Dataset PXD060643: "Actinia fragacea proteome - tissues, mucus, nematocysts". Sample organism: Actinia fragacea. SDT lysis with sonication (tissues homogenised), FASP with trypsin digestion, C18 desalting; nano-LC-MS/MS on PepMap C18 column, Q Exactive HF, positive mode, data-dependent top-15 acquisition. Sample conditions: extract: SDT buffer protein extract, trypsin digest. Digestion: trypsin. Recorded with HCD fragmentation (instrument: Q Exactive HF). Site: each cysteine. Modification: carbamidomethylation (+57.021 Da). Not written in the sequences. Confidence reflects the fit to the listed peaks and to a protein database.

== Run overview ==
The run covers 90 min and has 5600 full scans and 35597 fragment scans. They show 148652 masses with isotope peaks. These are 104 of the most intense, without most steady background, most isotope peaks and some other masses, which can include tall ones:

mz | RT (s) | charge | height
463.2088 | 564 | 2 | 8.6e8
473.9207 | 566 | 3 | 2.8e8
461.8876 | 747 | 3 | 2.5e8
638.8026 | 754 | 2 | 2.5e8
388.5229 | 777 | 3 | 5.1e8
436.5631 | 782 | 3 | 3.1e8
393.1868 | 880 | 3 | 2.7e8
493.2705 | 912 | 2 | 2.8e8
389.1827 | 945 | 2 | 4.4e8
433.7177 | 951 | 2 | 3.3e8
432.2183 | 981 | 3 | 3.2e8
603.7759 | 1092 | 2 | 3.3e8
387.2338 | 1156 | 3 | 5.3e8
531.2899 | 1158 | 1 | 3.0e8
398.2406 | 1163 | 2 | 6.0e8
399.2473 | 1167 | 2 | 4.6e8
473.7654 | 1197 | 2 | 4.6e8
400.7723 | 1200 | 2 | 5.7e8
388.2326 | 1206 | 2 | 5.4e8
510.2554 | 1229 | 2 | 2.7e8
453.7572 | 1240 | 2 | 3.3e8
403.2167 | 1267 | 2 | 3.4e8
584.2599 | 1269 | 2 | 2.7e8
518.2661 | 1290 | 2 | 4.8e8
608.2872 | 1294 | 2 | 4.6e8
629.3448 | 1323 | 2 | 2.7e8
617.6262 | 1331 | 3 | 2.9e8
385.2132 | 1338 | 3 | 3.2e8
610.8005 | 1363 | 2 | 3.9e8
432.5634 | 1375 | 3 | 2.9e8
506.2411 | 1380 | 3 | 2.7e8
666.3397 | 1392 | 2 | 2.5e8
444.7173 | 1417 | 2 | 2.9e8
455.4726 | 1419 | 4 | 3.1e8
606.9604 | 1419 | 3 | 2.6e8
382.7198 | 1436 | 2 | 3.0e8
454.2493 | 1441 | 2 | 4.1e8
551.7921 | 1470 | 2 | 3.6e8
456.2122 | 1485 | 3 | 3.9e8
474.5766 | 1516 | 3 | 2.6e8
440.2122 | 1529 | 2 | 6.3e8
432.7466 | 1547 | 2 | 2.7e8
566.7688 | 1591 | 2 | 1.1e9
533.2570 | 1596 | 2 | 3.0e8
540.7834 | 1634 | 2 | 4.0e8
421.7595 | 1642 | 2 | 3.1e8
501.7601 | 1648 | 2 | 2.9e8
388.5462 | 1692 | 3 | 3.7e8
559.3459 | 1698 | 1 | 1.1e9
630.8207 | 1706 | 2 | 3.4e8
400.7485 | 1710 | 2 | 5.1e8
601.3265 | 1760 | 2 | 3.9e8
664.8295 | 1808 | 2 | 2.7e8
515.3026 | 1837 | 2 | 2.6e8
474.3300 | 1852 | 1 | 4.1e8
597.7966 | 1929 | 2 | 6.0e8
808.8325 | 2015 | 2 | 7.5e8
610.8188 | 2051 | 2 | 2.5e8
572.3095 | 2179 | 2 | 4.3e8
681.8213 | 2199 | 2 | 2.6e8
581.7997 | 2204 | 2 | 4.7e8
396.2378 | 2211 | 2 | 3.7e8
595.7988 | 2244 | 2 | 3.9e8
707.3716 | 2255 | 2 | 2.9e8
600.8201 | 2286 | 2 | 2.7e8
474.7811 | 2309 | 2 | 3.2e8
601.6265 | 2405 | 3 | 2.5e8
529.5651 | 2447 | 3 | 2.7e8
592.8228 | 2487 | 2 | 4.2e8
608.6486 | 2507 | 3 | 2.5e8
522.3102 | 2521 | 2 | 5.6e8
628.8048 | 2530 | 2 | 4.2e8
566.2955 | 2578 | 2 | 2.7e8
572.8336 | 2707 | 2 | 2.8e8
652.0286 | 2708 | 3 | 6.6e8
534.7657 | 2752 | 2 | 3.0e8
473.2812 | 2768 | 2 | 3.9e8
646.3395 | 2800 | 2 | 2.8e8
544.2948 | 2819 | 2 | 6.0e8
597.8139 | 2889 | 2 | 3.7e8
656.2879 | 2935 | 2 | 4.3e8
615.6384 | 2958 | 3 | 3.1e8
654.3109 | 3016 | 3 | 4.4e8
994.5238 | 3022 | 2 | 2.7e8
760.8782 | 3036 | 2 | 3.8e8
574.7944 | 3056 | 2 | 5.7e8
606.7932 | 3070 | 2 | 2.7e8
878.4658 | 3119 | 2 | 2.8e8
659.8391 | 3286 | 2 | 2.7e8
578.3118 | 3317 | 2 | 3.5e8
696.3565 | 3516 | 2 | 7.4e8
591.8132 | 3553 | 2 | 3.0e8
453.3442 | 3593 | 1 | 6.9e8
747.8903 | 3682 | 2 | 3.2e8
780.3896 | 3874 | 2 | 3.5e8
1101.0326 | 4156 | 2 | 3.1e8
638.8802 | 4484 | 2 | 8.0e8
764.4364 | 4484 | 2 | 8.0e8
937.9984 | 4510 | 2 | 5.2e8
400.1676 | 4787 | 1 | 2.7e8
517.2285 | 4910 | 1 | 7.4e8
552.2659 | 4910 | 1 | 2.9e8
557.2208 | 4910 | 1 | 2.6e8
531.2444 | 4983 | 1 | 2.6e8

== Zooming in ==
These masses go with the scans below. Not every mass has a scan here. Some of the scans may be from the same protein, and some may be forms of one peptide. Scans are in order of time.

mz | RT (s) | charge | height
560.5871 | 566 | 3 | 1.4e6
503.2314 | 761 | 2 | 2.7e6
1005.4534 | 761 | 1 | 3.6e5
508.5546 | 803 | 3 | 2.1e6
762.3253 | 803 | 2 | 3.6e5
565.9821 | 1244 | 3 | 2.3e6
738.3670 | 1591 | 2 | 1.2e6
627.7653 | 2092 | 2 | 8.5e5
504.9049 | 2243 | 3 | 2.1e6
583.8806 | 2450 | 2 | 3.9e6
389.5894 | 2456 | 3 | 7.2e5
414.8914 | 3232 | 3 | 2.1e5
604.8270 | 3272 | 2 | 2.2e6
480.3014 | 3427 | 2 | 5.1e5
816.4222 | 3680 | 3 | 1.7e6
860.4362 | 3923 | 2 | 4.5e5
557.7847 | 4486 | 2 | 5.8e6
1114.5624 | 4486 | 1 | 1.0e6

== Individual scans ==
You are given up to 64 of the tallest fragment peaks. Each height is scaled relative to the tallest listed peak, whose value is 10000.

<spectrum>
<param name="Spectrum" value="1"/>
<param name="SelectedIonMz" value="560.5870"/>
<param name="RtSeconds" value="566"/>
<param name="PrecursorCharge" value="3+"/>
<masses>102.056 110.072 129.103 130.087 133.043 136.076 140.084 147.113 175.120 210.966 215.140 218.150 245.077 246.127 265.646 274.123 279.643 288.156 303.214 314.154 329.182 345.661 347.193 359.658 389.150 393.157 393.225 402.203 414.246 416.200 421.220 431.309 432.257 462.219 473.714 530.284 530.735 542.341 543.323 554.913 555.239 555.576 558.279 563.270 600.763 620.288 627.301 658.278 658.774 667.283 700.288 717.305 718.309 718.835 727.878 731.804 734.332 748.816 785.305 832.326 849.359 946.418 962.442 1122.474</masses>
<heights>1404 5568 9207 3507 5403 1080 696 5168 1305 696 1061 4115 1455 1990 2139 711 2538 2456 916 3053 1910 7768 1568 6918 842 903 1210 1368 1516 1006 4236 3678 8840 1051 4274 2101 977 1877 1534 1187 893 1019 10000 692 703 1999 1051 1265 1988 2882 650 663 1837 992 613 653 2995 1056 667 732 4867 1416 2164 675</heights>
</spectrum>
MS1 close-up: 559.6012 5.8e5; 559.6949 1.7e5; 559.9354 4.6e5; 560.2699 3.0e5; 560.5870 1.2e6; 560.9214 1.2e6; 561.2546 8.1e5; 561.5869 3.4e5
Matches:
  RTYHCLDNGTDEAK (0.99)
From: Uncharacterized protein LOC116290940 isoform X2 (LOC116290940, A0A6P8HMQ2, Actinia tenebrosa)
Assignments:
102.06,E immonium
110.07,H immonium
129.10,y(1)-H2O
130.09,y(1)-NH3
133.04,C(cam) immonium
136.08,Y immonium
147.11,y(1)
218.15,y(2)
245.08,int. DE
246.13,int. CL-CO
274.12,int. CL
279.64,b(4)²⁺
329.18,y(3)-H2O
347.19,y(3)
359.66,b(5)²⁺
389.15,int. CLD
393.23,a(3)
416.20,b(6)²⁺
421.22,b(3)
462.22,y(4)
473.71,b(7)²⁺
530.28,a(4)
530.74,b(8)²⁺
554.91,precursor-NH3³⁺
558.28,b(4)
563.27,y(5)
600.76,b(10)-H2O²⁺
620.29,y(6)
658.28,b(11)-H2O²⁺
658.77,b(11)-NH3²⁺
667.28,b(11)²⁺
717.31,y(7)-NH3
718.31,b(5)
731.80,b(12)²⁺
734.33,y(7)
832.33,y(8)-NH3
849.36,y(8)
946.42,b(7)
962.44,y(9)
1122.47,y(10)

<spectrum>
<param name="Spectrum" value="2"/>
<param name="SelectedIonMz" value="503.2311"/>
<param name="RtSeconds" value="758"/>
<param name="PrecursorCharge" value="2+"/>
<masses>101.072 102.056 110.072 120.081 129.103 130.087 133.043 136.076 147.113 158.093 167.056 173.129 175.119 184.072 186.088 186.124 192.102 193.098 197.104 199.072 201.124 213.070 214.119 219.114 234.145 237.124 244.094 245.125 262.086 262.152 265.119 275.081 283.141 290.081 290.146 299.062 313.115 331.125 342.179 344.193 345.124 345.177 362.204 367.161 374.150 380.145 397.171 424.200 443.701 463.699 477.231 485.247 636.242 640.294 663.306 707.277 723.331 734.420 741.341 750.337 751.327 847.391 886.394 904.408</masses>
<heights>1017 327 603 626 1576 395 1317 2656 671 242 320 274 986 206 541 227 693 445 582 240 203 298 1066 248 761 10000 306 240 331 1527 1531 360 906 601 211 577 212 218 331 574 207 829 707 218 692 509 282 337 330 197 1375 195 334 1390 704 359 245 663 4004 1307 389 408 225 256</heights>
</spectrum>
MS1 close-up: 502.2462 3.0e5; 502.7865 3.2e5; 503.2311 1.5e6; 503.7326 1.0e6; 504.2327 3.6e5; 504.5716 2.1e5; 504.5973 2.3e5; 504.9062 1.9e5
Matches:
  TYTYDQSK (0.99)
From: Uncharacterized protein LOC116290940 isoform X2 (LOC116290940, A0A6P8HMQ2, Actinia tenebrosa)
Assignments:
101.07,Q immonium
129.10,y(1)-H2O
130.09,y(1)-NH3
136.08,Y immonium
147.11,y(1)
234.15,y(2)
237.12,a(2)
244.09,int. DQ
265.12,b(2)
313.12,int. DQS-H2O
331.13,int. DQS
344.19,y(3)-H2O
345.18,y(3)-NH3
362.20,y(3)
380.15,int. TYD
443.70,y(7)-H2O²⁺
477.23,y(4)
640.29,y(5)
723.33,y(6)-H2O
741.34,y(6)
886.39,y(7)-H2O
904.41,y(7)

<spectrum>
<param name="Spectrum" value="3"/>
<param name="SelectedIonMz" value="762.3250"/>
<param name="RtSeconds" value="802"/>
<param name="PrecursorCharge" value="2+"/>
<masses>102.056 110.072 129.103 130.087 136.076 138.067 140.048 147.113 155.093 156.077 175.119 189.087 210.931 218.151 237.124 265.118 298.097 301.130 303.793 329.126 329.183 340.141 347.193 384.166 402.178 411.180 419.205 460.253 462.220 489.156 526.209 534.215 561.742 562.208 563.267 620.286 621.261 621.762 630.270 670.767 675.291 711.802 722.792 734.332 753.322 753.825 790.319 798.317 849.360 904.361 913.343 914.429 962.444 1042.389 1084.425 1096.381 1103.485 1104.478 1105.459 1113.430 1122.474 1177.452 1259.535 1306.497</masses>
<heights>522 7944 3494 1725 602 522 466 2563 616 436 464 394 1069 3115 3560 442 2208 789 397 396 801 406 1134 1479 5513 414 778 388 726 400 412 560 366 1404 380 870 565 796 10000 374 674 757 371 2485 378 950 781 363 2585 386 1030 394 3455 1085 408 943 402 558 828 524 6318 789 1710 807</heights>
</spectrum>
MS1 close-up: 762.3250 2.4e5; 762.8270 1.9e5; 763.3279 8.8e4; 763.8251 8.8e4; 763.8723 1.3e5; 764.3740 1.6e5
Relative to scan 1, the neutral mass is about 156.10 Da lighter. The peaks in common include that scan's y(3), y(4), y(5), y(6), y(7), y(8), y(9) and y(10). Shifted by that mass: that scan's b(3) to 265.12 (b(2) here), b(4) to 402.18 (b(3) here), b(5) to 562.21 (b(4) here), b(7) to 790.32 (b(6) here).
Matches:
  TYHCLDNGTDEAK (0.99)
From: Uncharacterized protein LOC116290940 isoform X2 (LOC116290940, A0A6P8HMQ2, Actinia tenebrosa)
Assignments:
102.06,E immonium
110.07,H immonium
129.10,y(1)-H2O
130.09,y(1)-NH3
136.08,Y immonium
147.11,y(1)
218.15,y(2)
237.12,a(2)
265.12,b(2)
298.10,int. HC
301.13,int. YH
329.18,y(3)-H2O
347.19,y(3)
384.17,b(3)-H2O
402.18,b(3)
411.18,int. HCL
462.22,y(4)
526.21,int. HCLD
534.22,a(4)
561.74,y(10)²⁺
562.21,b(4)
563.27,y(5)
620.29,y(6)
621.26,y(11)-H2O²⁺
621.76,y(11)-NH3²⁺
630.27,y(11)²⁺
675.29,b(5)
711.80,y(12)²⁺
734.33,y(7)
753.32,precursor-H2O²⁺
790.32,b(6)
849.36,y(8)
904.36,b(7)
962.44,y(9)
1122.47,y(10)
1177.45,b(10)
1259.54,y(11)
1306.50,b(11)

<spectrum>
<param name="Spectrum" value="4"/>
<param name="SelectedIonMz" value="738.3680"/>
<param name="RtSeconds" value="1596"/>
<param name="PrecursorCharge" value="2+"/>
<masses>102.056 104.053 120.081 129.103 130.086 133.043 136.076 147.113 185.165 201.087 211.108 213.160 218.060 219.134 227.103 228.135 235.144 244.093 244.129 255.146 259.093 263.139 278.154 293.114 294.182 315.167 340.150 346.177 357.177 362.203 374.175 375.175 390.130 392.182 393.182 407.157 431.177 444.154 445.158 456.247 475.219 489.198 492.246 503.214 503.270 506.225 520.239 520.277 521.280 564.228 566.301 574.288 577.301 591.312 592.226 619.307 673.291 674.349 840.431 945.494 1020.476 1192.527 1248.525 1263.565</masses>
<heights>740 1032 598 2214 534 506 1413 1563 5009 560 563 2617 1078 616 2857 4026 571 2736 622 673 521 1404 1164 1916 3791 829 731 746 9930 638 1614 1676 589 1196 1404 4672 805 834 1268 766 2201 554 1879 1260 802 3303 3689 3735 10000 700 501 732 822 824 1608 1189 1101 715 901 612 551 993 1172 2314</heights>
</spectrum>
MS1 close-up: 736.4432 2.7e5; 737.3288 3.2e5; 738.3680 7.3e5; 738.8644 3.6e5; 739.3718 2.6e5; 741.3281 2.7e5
Matches:
  IVAGDSNNQAIDMK (0.90)
From: Golgin subfamily A member 4-like isoform X1 (LOC116302960, A0A6P8IP34, Actinia tenebrosa)
Assignments:
104.05,M immonium
129.10,y(1)-H2O
130.09,y(1)-NH3
147.11,y(1)
185.17,a(2)
213.16,b(2)
278.15,y(2)
375.18,y(3)-H2O
393.18,y(3)
456.25,b(5)
577.30,y(5)
1020.48,y(9)
1192.53,y(11)
1263.57,y(12)

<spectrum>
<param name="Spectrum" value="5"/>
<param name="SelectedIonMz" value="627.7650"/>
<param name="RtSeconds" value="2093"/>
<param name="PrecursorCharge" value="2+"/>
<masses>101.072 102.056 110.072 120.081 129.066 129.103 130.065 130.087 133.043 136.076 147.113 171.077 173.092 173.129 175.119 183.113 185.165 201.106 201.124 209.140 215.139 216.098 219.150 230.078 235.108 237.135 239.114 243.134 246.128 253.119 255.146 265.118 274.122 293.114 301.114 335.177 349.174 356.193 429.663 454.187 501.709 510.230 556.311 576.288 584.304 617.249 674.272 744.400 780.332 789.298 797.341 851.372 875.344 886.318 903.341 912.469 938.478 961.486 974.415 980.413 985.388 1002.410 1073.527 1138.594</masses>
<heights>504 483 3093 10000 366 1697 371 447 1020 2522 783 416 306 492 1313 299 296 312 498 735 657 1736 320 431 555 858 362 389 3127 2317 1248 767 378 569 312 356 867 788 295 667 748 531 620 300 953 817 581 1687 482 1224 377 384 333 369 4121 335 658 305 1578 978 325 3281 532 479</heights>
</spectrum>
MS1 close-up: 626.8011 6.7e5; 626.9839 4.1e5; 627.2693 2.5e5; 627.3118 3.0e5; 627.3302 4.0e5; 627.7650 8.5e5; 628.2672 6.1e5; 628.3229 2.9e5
Matches:
  CIEAWNDSMK as its M+1 isotope (0.50)
  something unlisted (0.50)
From: Uncharacterized protein LOC116290940 isoform X2 (LOC116290940, A0A6P8HMQ2, Actinia tenebrosa), if the peptide is right
Assignments:
102.06,E immonium
129.10,y(1)-H2O
130.09,y(1)-NH3
133.04,a(1)
147.11,y(1)
246.13,a(2)
274.12,b(2)
780.33,y(6)
851.37,y(7)
980.41,y(8)

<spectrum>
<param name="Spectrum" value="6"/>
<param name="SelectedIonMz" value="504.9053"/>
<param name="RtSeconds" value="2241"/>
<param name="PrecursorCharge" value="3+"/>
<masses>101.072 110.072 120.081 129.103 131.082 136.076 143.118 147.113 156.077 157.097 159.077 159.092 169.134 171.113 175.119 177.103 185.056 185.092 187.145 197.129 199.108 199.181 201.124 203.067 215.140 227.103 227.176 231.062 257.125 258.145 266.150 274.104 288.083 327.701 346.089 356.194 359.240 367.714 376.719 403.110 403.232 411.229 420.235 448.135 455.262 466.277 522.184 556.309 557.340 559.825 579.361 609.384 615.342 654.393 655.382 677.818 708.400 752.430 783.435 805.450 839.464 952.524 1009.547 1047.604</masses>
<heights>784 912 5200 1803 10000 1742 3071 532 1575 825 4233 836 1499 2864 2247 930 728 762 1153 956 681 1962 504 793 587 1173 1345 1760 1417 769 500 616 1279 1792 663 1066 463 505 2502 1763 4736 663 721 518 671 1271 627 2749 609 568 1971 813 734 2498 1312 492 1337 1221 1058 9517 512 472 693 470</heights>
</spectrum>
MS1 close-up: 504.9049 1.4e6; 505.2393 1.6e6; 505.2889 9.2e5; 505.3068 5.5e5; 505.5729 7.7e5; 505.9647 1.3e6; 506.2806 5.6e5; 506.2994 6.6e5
Matches:
  SADDDGFPE(+14.02)VYKR (0.35)
  SADDDGFPEVYK(+14.02)R (0.10)
  something unlisted (0.55)
Localization is not certain.
From: Uncharacterized protein LOC116290940 isoform X2 (LOC116290940, A0A6P8HMQ2, Actinia tenebrosa), if the peptide is right
Assignments (top candidate):
120.08,F immonium
131.08,a(2)
136.08,Y immonium
159.08,b(2)
175.12,y(1)
203.07,int. DD-CO
231.06,int. DD
274.10,b(3)
288.08,int. DDG
346.09,int. DDD
403.11,int. DDDG
403.23,y(6)²⁺
466.28,y(3)
677.82,y(11)²⁺
708.40,y(5)
805.45,y(6)
952.52,y(7)
1009.55,y(8)

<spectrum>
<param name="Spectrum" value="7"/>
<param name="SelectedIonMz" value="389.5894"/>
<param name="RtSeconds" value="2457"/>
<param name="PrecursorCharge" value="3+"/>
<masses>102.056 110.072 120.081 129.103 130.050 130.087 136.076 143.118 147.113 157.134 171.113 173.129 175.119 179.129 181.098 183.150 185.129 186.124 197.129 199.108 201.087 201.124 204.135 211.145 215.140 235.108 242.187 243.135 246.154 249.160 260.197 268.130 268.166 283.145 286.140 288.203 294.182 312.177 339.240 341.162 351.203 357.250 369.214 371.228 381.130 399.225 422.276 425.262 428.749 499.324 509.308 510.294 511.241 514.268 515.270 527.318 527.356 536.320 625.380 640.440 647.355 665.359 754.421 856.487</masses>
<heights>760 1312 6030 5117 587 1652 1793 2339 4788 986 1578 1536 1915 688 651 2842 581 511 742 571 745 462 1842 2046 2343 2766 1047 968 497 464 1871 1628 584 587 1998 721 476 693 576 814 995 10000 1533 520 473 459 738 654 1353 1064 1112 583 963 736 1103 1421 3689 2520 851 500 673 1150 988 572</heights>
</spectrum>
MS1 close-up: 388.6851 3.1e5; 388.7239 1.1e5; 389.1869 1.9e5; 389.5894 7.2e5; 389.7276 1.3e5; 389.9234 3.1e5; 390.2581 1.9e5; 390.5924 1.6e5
Matches:
  KIPTSIGIPLK (0.99)
From: Uncharacterized protein LOC116290940 isoform X2 (LOC116290940, A0A6P8HMQ2, Actinia tenebrosa)
Assignments:
129.10,y(1)-H2O
130.09,y(1)-NH3
147.11,y(1)
179.13,y(3)²⁺
242.19,b(2)
260.20,y(2)
268.13,int. PTS-H2O
268.17,int. GIP
286.14,int. PTS
339.24,b(3)
357.25,y(3)
371.23,int. SIGI
399.23,int. IPTS
422.28,b(4)-H2O
499.32,a(5)
509.31,b(5)-H2O
510.29,b(5)-NH3
527.32,b(5)
527.36,y(5)
640.44,y(6)

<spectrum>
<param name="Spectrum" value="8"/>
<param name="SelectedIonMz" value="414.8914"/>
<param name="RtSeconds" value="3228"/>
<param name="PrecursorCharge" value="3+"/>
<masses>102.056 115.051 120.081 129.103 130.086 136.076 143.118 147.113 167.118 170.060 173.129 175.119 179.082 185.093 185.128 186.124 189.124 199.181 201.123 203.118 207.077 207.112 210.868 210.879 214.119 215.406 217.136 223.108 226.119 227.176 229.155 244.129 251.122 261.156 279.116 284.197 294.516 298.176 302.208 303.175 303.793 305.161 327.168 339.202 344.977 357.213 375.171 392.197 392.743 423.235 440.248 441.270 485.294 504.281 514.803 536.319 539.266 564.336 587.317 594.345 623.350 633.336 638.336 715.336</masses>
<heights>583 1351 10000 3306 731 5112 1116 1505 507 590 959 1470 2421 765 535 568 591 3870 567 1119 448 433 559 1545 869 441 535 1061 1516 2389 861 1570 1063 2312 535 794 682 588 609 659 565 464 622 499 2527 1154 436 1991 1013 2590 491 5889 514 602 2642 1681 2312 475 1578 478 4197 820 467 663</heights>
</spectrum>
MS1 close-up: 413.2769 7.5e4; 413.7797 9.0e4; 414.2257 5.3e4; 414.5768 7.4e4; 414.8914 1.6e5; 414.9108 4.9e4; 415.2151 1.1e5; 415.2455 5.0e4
Matches:
  KDLFTVFMNK (0.99)
From: Uncharacterized protein LOC116290940 isoform X2 (LOC116290940, A0A6P8HMQ2, Actinia tenebrosa)
Assignments:
120.08,F immonium
129.10,y(1)-H2O
130.09,y(1)-NH3
147.11,y(1)
226.12,b(2)-H2O
244.13,b(2)
261.16,y(2)
339.20,b(3)-H2O
357.21,b(3)
375.17,y(3)-NH3
392.20,y(3)
504.28,b(4)
539.27,y(4)
587.32,b(5)-H2O
638.34,y(5)

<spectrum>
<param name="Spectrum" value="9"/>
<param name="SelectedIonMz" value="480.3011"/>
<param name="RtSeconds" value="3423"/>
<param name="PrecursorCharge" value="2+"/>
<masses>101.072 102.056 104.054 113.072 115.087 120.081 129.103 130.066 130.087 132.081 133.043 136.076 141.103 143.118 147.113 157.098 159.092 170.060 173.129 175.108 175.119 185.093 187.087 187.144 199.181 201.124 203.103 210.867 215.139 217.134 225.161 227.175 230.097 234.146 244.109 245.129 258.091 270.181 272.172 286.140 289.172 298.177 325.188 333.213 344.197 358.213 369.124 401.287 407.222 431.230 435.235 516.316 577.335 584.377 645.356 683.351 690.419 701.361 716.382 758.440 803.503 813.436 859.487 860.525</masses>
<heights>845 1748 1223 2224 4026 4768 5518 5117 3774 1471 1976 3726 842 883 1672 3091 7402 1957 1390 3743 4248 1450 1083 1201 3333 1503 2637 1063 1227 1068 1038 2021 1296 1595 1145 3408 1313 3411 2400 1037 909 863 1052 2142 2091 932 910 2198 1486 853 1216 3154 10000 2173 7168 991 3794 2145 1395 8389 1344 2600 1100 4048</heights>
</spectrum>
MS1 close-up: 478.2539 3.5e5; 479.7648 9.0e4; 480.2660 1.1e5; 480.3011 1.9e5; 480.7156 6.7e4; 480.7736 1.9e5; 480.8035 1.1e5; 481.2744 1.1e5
Matches:
  VGILPFVSK (0.99)
From: Exocyst complex component 1-like isoform X1 (LOC116292592, A0A6P8HLH2, Actinia tenebrosa)
Assignments:
120.08,F immonium
129.10,a(2)
130.09,y(1)-NH3
147.11,y(1)
157.10,b(2)
234.15,y(2)
270.18,b(3)
289.17,y(5)²⁺
333.21,y(3)
344.20,int. PFV
358.21,int. LPF
431.23,int. PFVS
577.34,y(5)
690.42,y(6)
803.50,y(7)
860.53,y(8)

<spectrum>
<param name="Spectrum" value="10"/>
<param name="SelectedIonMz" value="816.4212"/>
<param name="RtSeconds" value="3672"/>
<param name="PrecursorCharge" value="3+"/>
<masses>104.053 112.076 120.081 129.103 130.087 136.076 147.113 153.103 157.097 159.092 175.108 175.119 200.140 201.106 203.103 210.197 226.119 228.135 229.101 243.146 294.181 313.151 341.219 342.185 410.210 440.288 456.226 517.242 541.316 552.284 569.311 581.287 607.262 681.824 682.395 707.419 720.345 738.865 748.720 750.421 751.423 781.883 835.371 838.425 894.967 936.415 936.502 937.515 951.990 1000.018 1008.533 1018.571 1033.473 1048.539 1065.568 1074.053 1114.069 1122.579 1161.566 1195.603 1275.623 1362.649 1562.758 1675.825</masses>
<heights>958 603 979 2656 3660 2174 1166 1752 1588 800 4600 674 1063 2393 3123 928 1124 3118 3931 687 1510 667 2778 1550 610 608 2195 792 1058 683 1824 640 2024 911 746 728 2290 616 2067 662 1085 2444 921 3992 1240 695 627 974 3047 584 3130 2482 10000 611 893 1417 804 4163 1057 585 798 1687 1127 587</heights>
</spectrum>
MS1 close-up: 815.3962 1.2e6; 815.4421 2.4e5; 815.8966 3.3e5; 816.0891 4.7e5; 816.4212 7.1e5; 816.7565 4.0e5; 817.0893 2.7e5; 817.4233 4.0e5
Matches:
  TTPMLNLLSLSNKPTDISANCR as its M+1 isotope (0.99)
From: Uncharacterized protein LOC116290940 isoform X2 (LOC116290940, A0A6P8HMQ2, Actinia tenebrosa)
Assignments:
104.05,M immonium
175.11,a(2)
175.12,y(1)
200.14,int. LN-CO
201.11,int. PM-CO
203.10,b(2)
228.14,int. LN
229.10,int. PM
243.15,int. NK
341.22,int. LNL
342.19,int. PML
456.23,int. PMLN
517.24,y(9)²⁺
569.31,int. PMLNL
581.29,y(10)²⁺
607.26,y(5)
681.82,y(12)²⁺
682.40,int. PMLNLL
720.35,y(6)
748.72,y(20)³⁺
781.88,y(14)²⁺
835.37,y(7)
838.43,y(15)²⁺
894.97,y(16)²⁺
936.42,y(8)
951.99,y(17)²⁺
1000.02,y(18)-NH3²⁺
1008.53,y(18)²⁺
1033.47,y(9)
1074.05,y(19)²⁺
1114.07,y(20)-NH3²⁺
1122.58,y(20)²⁺
1161.57,y(10)
1275.62,y(11)
1362.65,y(12)
1562.76,y(14)

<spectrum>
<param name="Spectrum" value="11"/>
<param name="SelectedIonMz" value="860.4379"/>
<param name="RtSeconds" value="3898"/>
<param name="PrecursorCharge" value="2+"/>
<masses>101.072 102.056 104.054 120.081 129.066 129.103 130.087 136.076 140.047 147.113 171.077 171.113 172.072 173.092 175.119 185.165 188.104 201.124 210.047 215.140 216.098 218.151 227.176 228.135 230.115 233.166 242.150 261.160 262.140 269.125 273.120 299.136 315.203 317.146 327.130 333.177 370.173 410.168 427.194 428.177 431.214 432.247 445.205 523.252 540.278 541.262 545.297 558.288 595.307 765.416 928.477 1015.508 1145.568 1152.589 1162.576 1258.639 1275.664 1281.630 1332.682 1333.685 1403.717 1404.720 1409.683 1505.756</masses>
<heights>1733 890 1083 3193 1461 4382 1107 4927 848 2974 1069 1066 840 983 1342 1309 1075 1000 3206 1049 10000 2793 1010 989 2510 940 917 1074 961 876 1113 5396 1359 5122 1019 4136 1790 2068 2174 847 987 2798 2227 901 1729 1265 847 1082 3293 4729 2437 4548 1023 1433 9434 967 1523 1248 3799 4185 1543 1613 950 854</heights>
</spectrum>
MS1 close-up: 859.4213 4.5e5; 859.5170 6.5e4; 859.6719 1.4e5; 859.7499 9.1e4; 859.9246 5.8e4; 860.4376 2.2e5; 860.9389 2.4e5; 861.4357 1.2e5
Matches:
  TNTAGIFSYGLYVDAK (0.99)
From: Uncharacterized protein LOC116290940 isoform X2 (LOC116290940, A0A6P8HMQ2, Actinia tenebrosa)
Assignments:
101.07,int. AG-CO
120.08,F immonium
129.07,int. AG
129.10,y(1)-H2O
130.09,y(1)-NH3
136.08,Y immonium
147.11,y(1)
171.11,int. GI
173.09,int. TA
188.10,a(2)
201.12,y(2)-NH3
216.10,b(2)
218.15,y(2)
230.12,int. TAG
233.17,int. IF-CO
242.15,int. AGI
261.16,int. IF
299.14,b(3)-H2O
317.15,b(3)
333.18,y(3)
370.17,b(4)-H2O
427.19,b(5)-H2O
428.18,b(5)-NH3
432.25,y(4)
445.21,b(5)
540.28,b(6)-H2O
541.26,b(6)-NH3
558.29,b(6)
595.31,y(5)
765.42,y(7)
928.48,y(8)
1015.51,y(9)
1162.58,y(10)
1258.64,y(11)-NH3
1275.66,y(11)
1332.68,y(12)
1333.69,y(12) iso1
1403.72,y(13)
1404.72,y(13) iso1

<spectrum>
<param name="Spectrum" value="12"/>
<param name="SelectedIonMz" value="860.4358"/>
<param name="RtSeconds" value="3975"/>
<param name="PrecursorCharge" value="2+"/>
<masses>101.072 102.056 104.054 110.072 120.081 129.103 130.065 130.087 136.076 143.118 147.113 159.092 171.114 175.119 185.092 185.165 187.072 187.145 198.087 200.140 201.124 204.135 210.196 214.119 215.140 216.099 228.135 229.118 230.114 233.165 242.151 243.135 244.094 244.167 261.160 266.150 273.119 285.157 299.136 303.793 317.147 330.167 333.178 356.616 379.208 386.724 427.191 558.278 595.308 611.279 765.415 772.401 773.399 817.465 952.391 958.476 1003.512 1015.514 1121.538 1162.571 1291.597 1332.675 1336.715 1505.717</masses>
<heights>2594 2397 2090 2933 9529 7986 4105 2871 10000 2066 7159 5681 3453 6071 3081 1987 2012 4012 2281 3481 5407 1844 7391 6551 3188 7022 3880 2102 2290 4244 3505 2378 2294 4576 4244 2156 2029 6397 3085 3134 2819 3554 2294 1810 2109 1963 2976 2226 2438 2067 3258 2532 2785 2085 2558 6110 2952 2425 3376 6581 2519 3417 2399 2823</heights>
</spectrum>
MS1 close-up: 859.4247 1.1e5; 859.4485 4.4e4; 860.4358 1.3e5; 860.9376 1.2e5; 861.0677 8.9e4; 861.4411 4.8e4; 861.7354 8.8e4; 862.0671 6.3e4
Same precursor as scan 11. The peaks in common include scan 11's b(6), y(1), y(3), y(5), y(7), y(9), y(10) and y(12).
Matches:
  TNTAGIFSYGLYVDAK (0.99)
From: Uncharacterized protein LOC116290940 isoform X2 (LOC116290940, A0A6P8HMQ2, Actinia tenebrosa)
Assignments:
120.08,F immonium
129.10,y(1)-H2O
130.09,y(1)-NH3
136.08,Y immonium
147.11,y(1)
198.09,b(2)-H2O
200.14,y(2)-H2O
201.12,y(2)-NH3
216.10,b(2)
230.11,int. TAG
242.15,int. AGI
299.14,b(3)-H2O
317.15,b(3)
333.18,y(3)
427.19,b(5)-H2O
558.28,b(6)
595.31,y(5)
765.42,y(7)
1015.51,y(9)
1162.57,y(10)
1332.68,y(12)

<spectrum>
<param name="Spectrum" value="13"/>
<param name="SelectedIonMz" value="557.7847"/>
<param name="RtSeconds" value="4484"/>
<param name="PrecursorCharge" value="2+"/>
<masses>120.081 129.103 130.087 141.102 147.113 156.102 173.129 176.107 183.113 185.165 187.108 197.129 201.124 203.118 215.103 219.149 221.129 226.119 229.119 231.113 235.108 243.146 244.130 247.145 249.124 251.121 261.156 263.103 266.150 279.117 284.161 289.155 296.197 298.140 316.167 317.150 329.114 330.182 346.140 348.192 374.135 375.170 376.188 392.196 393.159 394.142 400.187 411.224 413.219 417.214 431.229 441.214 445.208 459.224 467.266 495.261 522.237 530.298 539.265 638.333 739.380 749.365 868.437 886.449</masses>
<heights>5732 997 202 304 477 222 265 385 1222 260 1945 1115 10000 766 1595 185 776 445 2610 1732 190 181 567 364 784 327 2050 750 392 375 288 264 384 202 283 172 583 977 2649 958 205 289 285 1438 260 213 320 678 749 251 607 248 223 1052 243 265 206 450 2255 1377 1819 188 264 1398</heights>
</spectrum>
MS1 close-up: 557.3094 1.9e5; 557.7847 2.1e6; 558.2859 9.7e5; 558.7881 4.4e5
Relative to scan 8, the neutral mass is about 128.10 Da lighter. Shared peaks include that scan's y(1), y(2), y(3), y(4) and y(5). Moved by the same mass: scan 8's b(3) to 229.12 (b(2) here), b(4) to 376.19 (b(3) here).
Matches:
  DLFTVFMNK (0.99)
From: Uncharacterized protein LOC116290940 isoform X2 (LOC116290940, A0A6P8HMQ2, Actinia tenebrosa)
Assignments:
120.08,F immonium
129.10,y(1)-H2O
130.09,y(1)-NH3
147.11,y(1)
201.12,a(2)
219.15,int. VF-CO
221.13,int. FT-CO
229.12,b(2)
231.11,int. FT-H2O
243.15,y(2)-H2O
244.13,y(2)-NH3
247.15,int. VF
249.12,int. FT
251.12,int. FM-CO
261.16,y(2)
279.12,int. FM
348.19,a(3)
375.17,y(3)-NH3
376.19,b(3)
392.20,y(3)
393.16,int. FMN
459.22,b(4)-H2O
495.26,int. FTVF
522.24,y(4)-NH3
539.27,y(4)
638.33,y(5)
739.38,y(6)
868.44,y(7)-H2O
886.45,y(7)

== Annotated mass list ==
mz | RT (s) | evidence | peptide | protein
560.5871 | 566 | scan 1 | RTYHCLDNGTDEAK | Uncharacterized protein LOC116290940 isoform X2 (A0A6P8HMQ2)
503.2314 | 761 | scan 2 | TYTYDQSK | Uncharacterized protein LOC116290940 isoform X2 (A0A6P8HMQ2)
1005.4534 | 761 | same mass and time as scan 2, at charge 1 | TYTYDQSK | Uncharacterized protein LOC116290940 isoform X2 (A0A6P8HMQ2)
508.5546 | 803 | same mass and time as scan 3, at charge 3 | TYHCLDNGTDEAK | Uncharacterized protein LOC116290940 isoform X2 (A0A6P8HMQ2)
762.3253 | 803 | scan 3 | TYHCLDNGTDEAK | Uncharacterized protein LOC116290940 isoform X2 (A0A6P8HMQ2)
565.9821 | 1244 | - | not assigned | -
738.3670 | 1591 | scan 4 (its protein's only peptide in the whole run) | IVAGDSNNQAIDMK | Golgin subfamily A member 4-like isoform X1 (A0A6P8IP34) (rests on one peptide)
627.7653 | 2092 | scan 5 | CIEAWNDSMK as its M+1 isotope (uncertain) | Uncharacterized protein LOC116290940 isoform X2 (A0A6P8HMQ2), if the peptide is right
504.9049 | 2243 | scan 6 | SADDDGFPE(+14.02)VYKR (only a guess) | Uncharacterized protein LOC116290940 isoform X2 (A0A6P8HMQ2), if the peptide is right
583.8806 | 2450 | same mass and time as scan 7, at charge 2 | KIPTSIGIPLK | Uncharacterized protein LOC116290940 isoform X2 (A0A6P8HMQ2)
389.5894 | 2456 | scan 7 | KIPTSIGIPLK | Uncharacterized protein LOC116290940 isoform X2 (A0A6P8HMQ2)
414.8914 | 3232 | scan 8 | KDLFTVFMNK | Uncharacterized protein LOC116290940 isoform X2 (A0A6P8HMQ2)
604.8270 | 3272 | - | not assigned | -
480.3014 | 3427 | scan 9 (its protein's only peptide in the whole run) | VGILPFVSK | Exocyst complex component 1-like isoform X1 (A0A6P8HLH2) (rests on one peptide)
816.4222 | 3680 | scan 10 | TTPMLNLLSLSNKPTDISANCR as its M+1 isotope | Uncharacterized protein LOC116290940 isoform X2 (A0A6P8HMQ2)
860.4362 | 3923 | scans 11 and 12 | TNTAGIFSYGLYVDAK | Uncharacterized protein LOC116290940 isoform X2 (A0A6P8HMQ2)
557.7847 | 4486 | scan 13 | DLFTVFMNK | Uncharacterized protein LOC116290940 isoform X2 (A0A6P8HMQ2)
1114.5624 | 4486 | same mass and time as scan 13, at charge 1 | DLFTVFMNK | Uncharacterized protein LOC116290940 isoform X2 (A0A6P8HMQ2)

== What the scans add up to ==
- Scans 1, 2, 3, 7, 8, 10, 11, 12 and 13: 8 peptides of Uncharacterized protein LOC116290940 isoform X2 (LOC116290940, A0A6P8HMQ2, Actinia tenebrosa). These scans cover residues 866-876, 879-916, 1504-1511, 1524-1533 and 1706-1719 of its 1763 residues. Scans 5 and 6 may belong here too.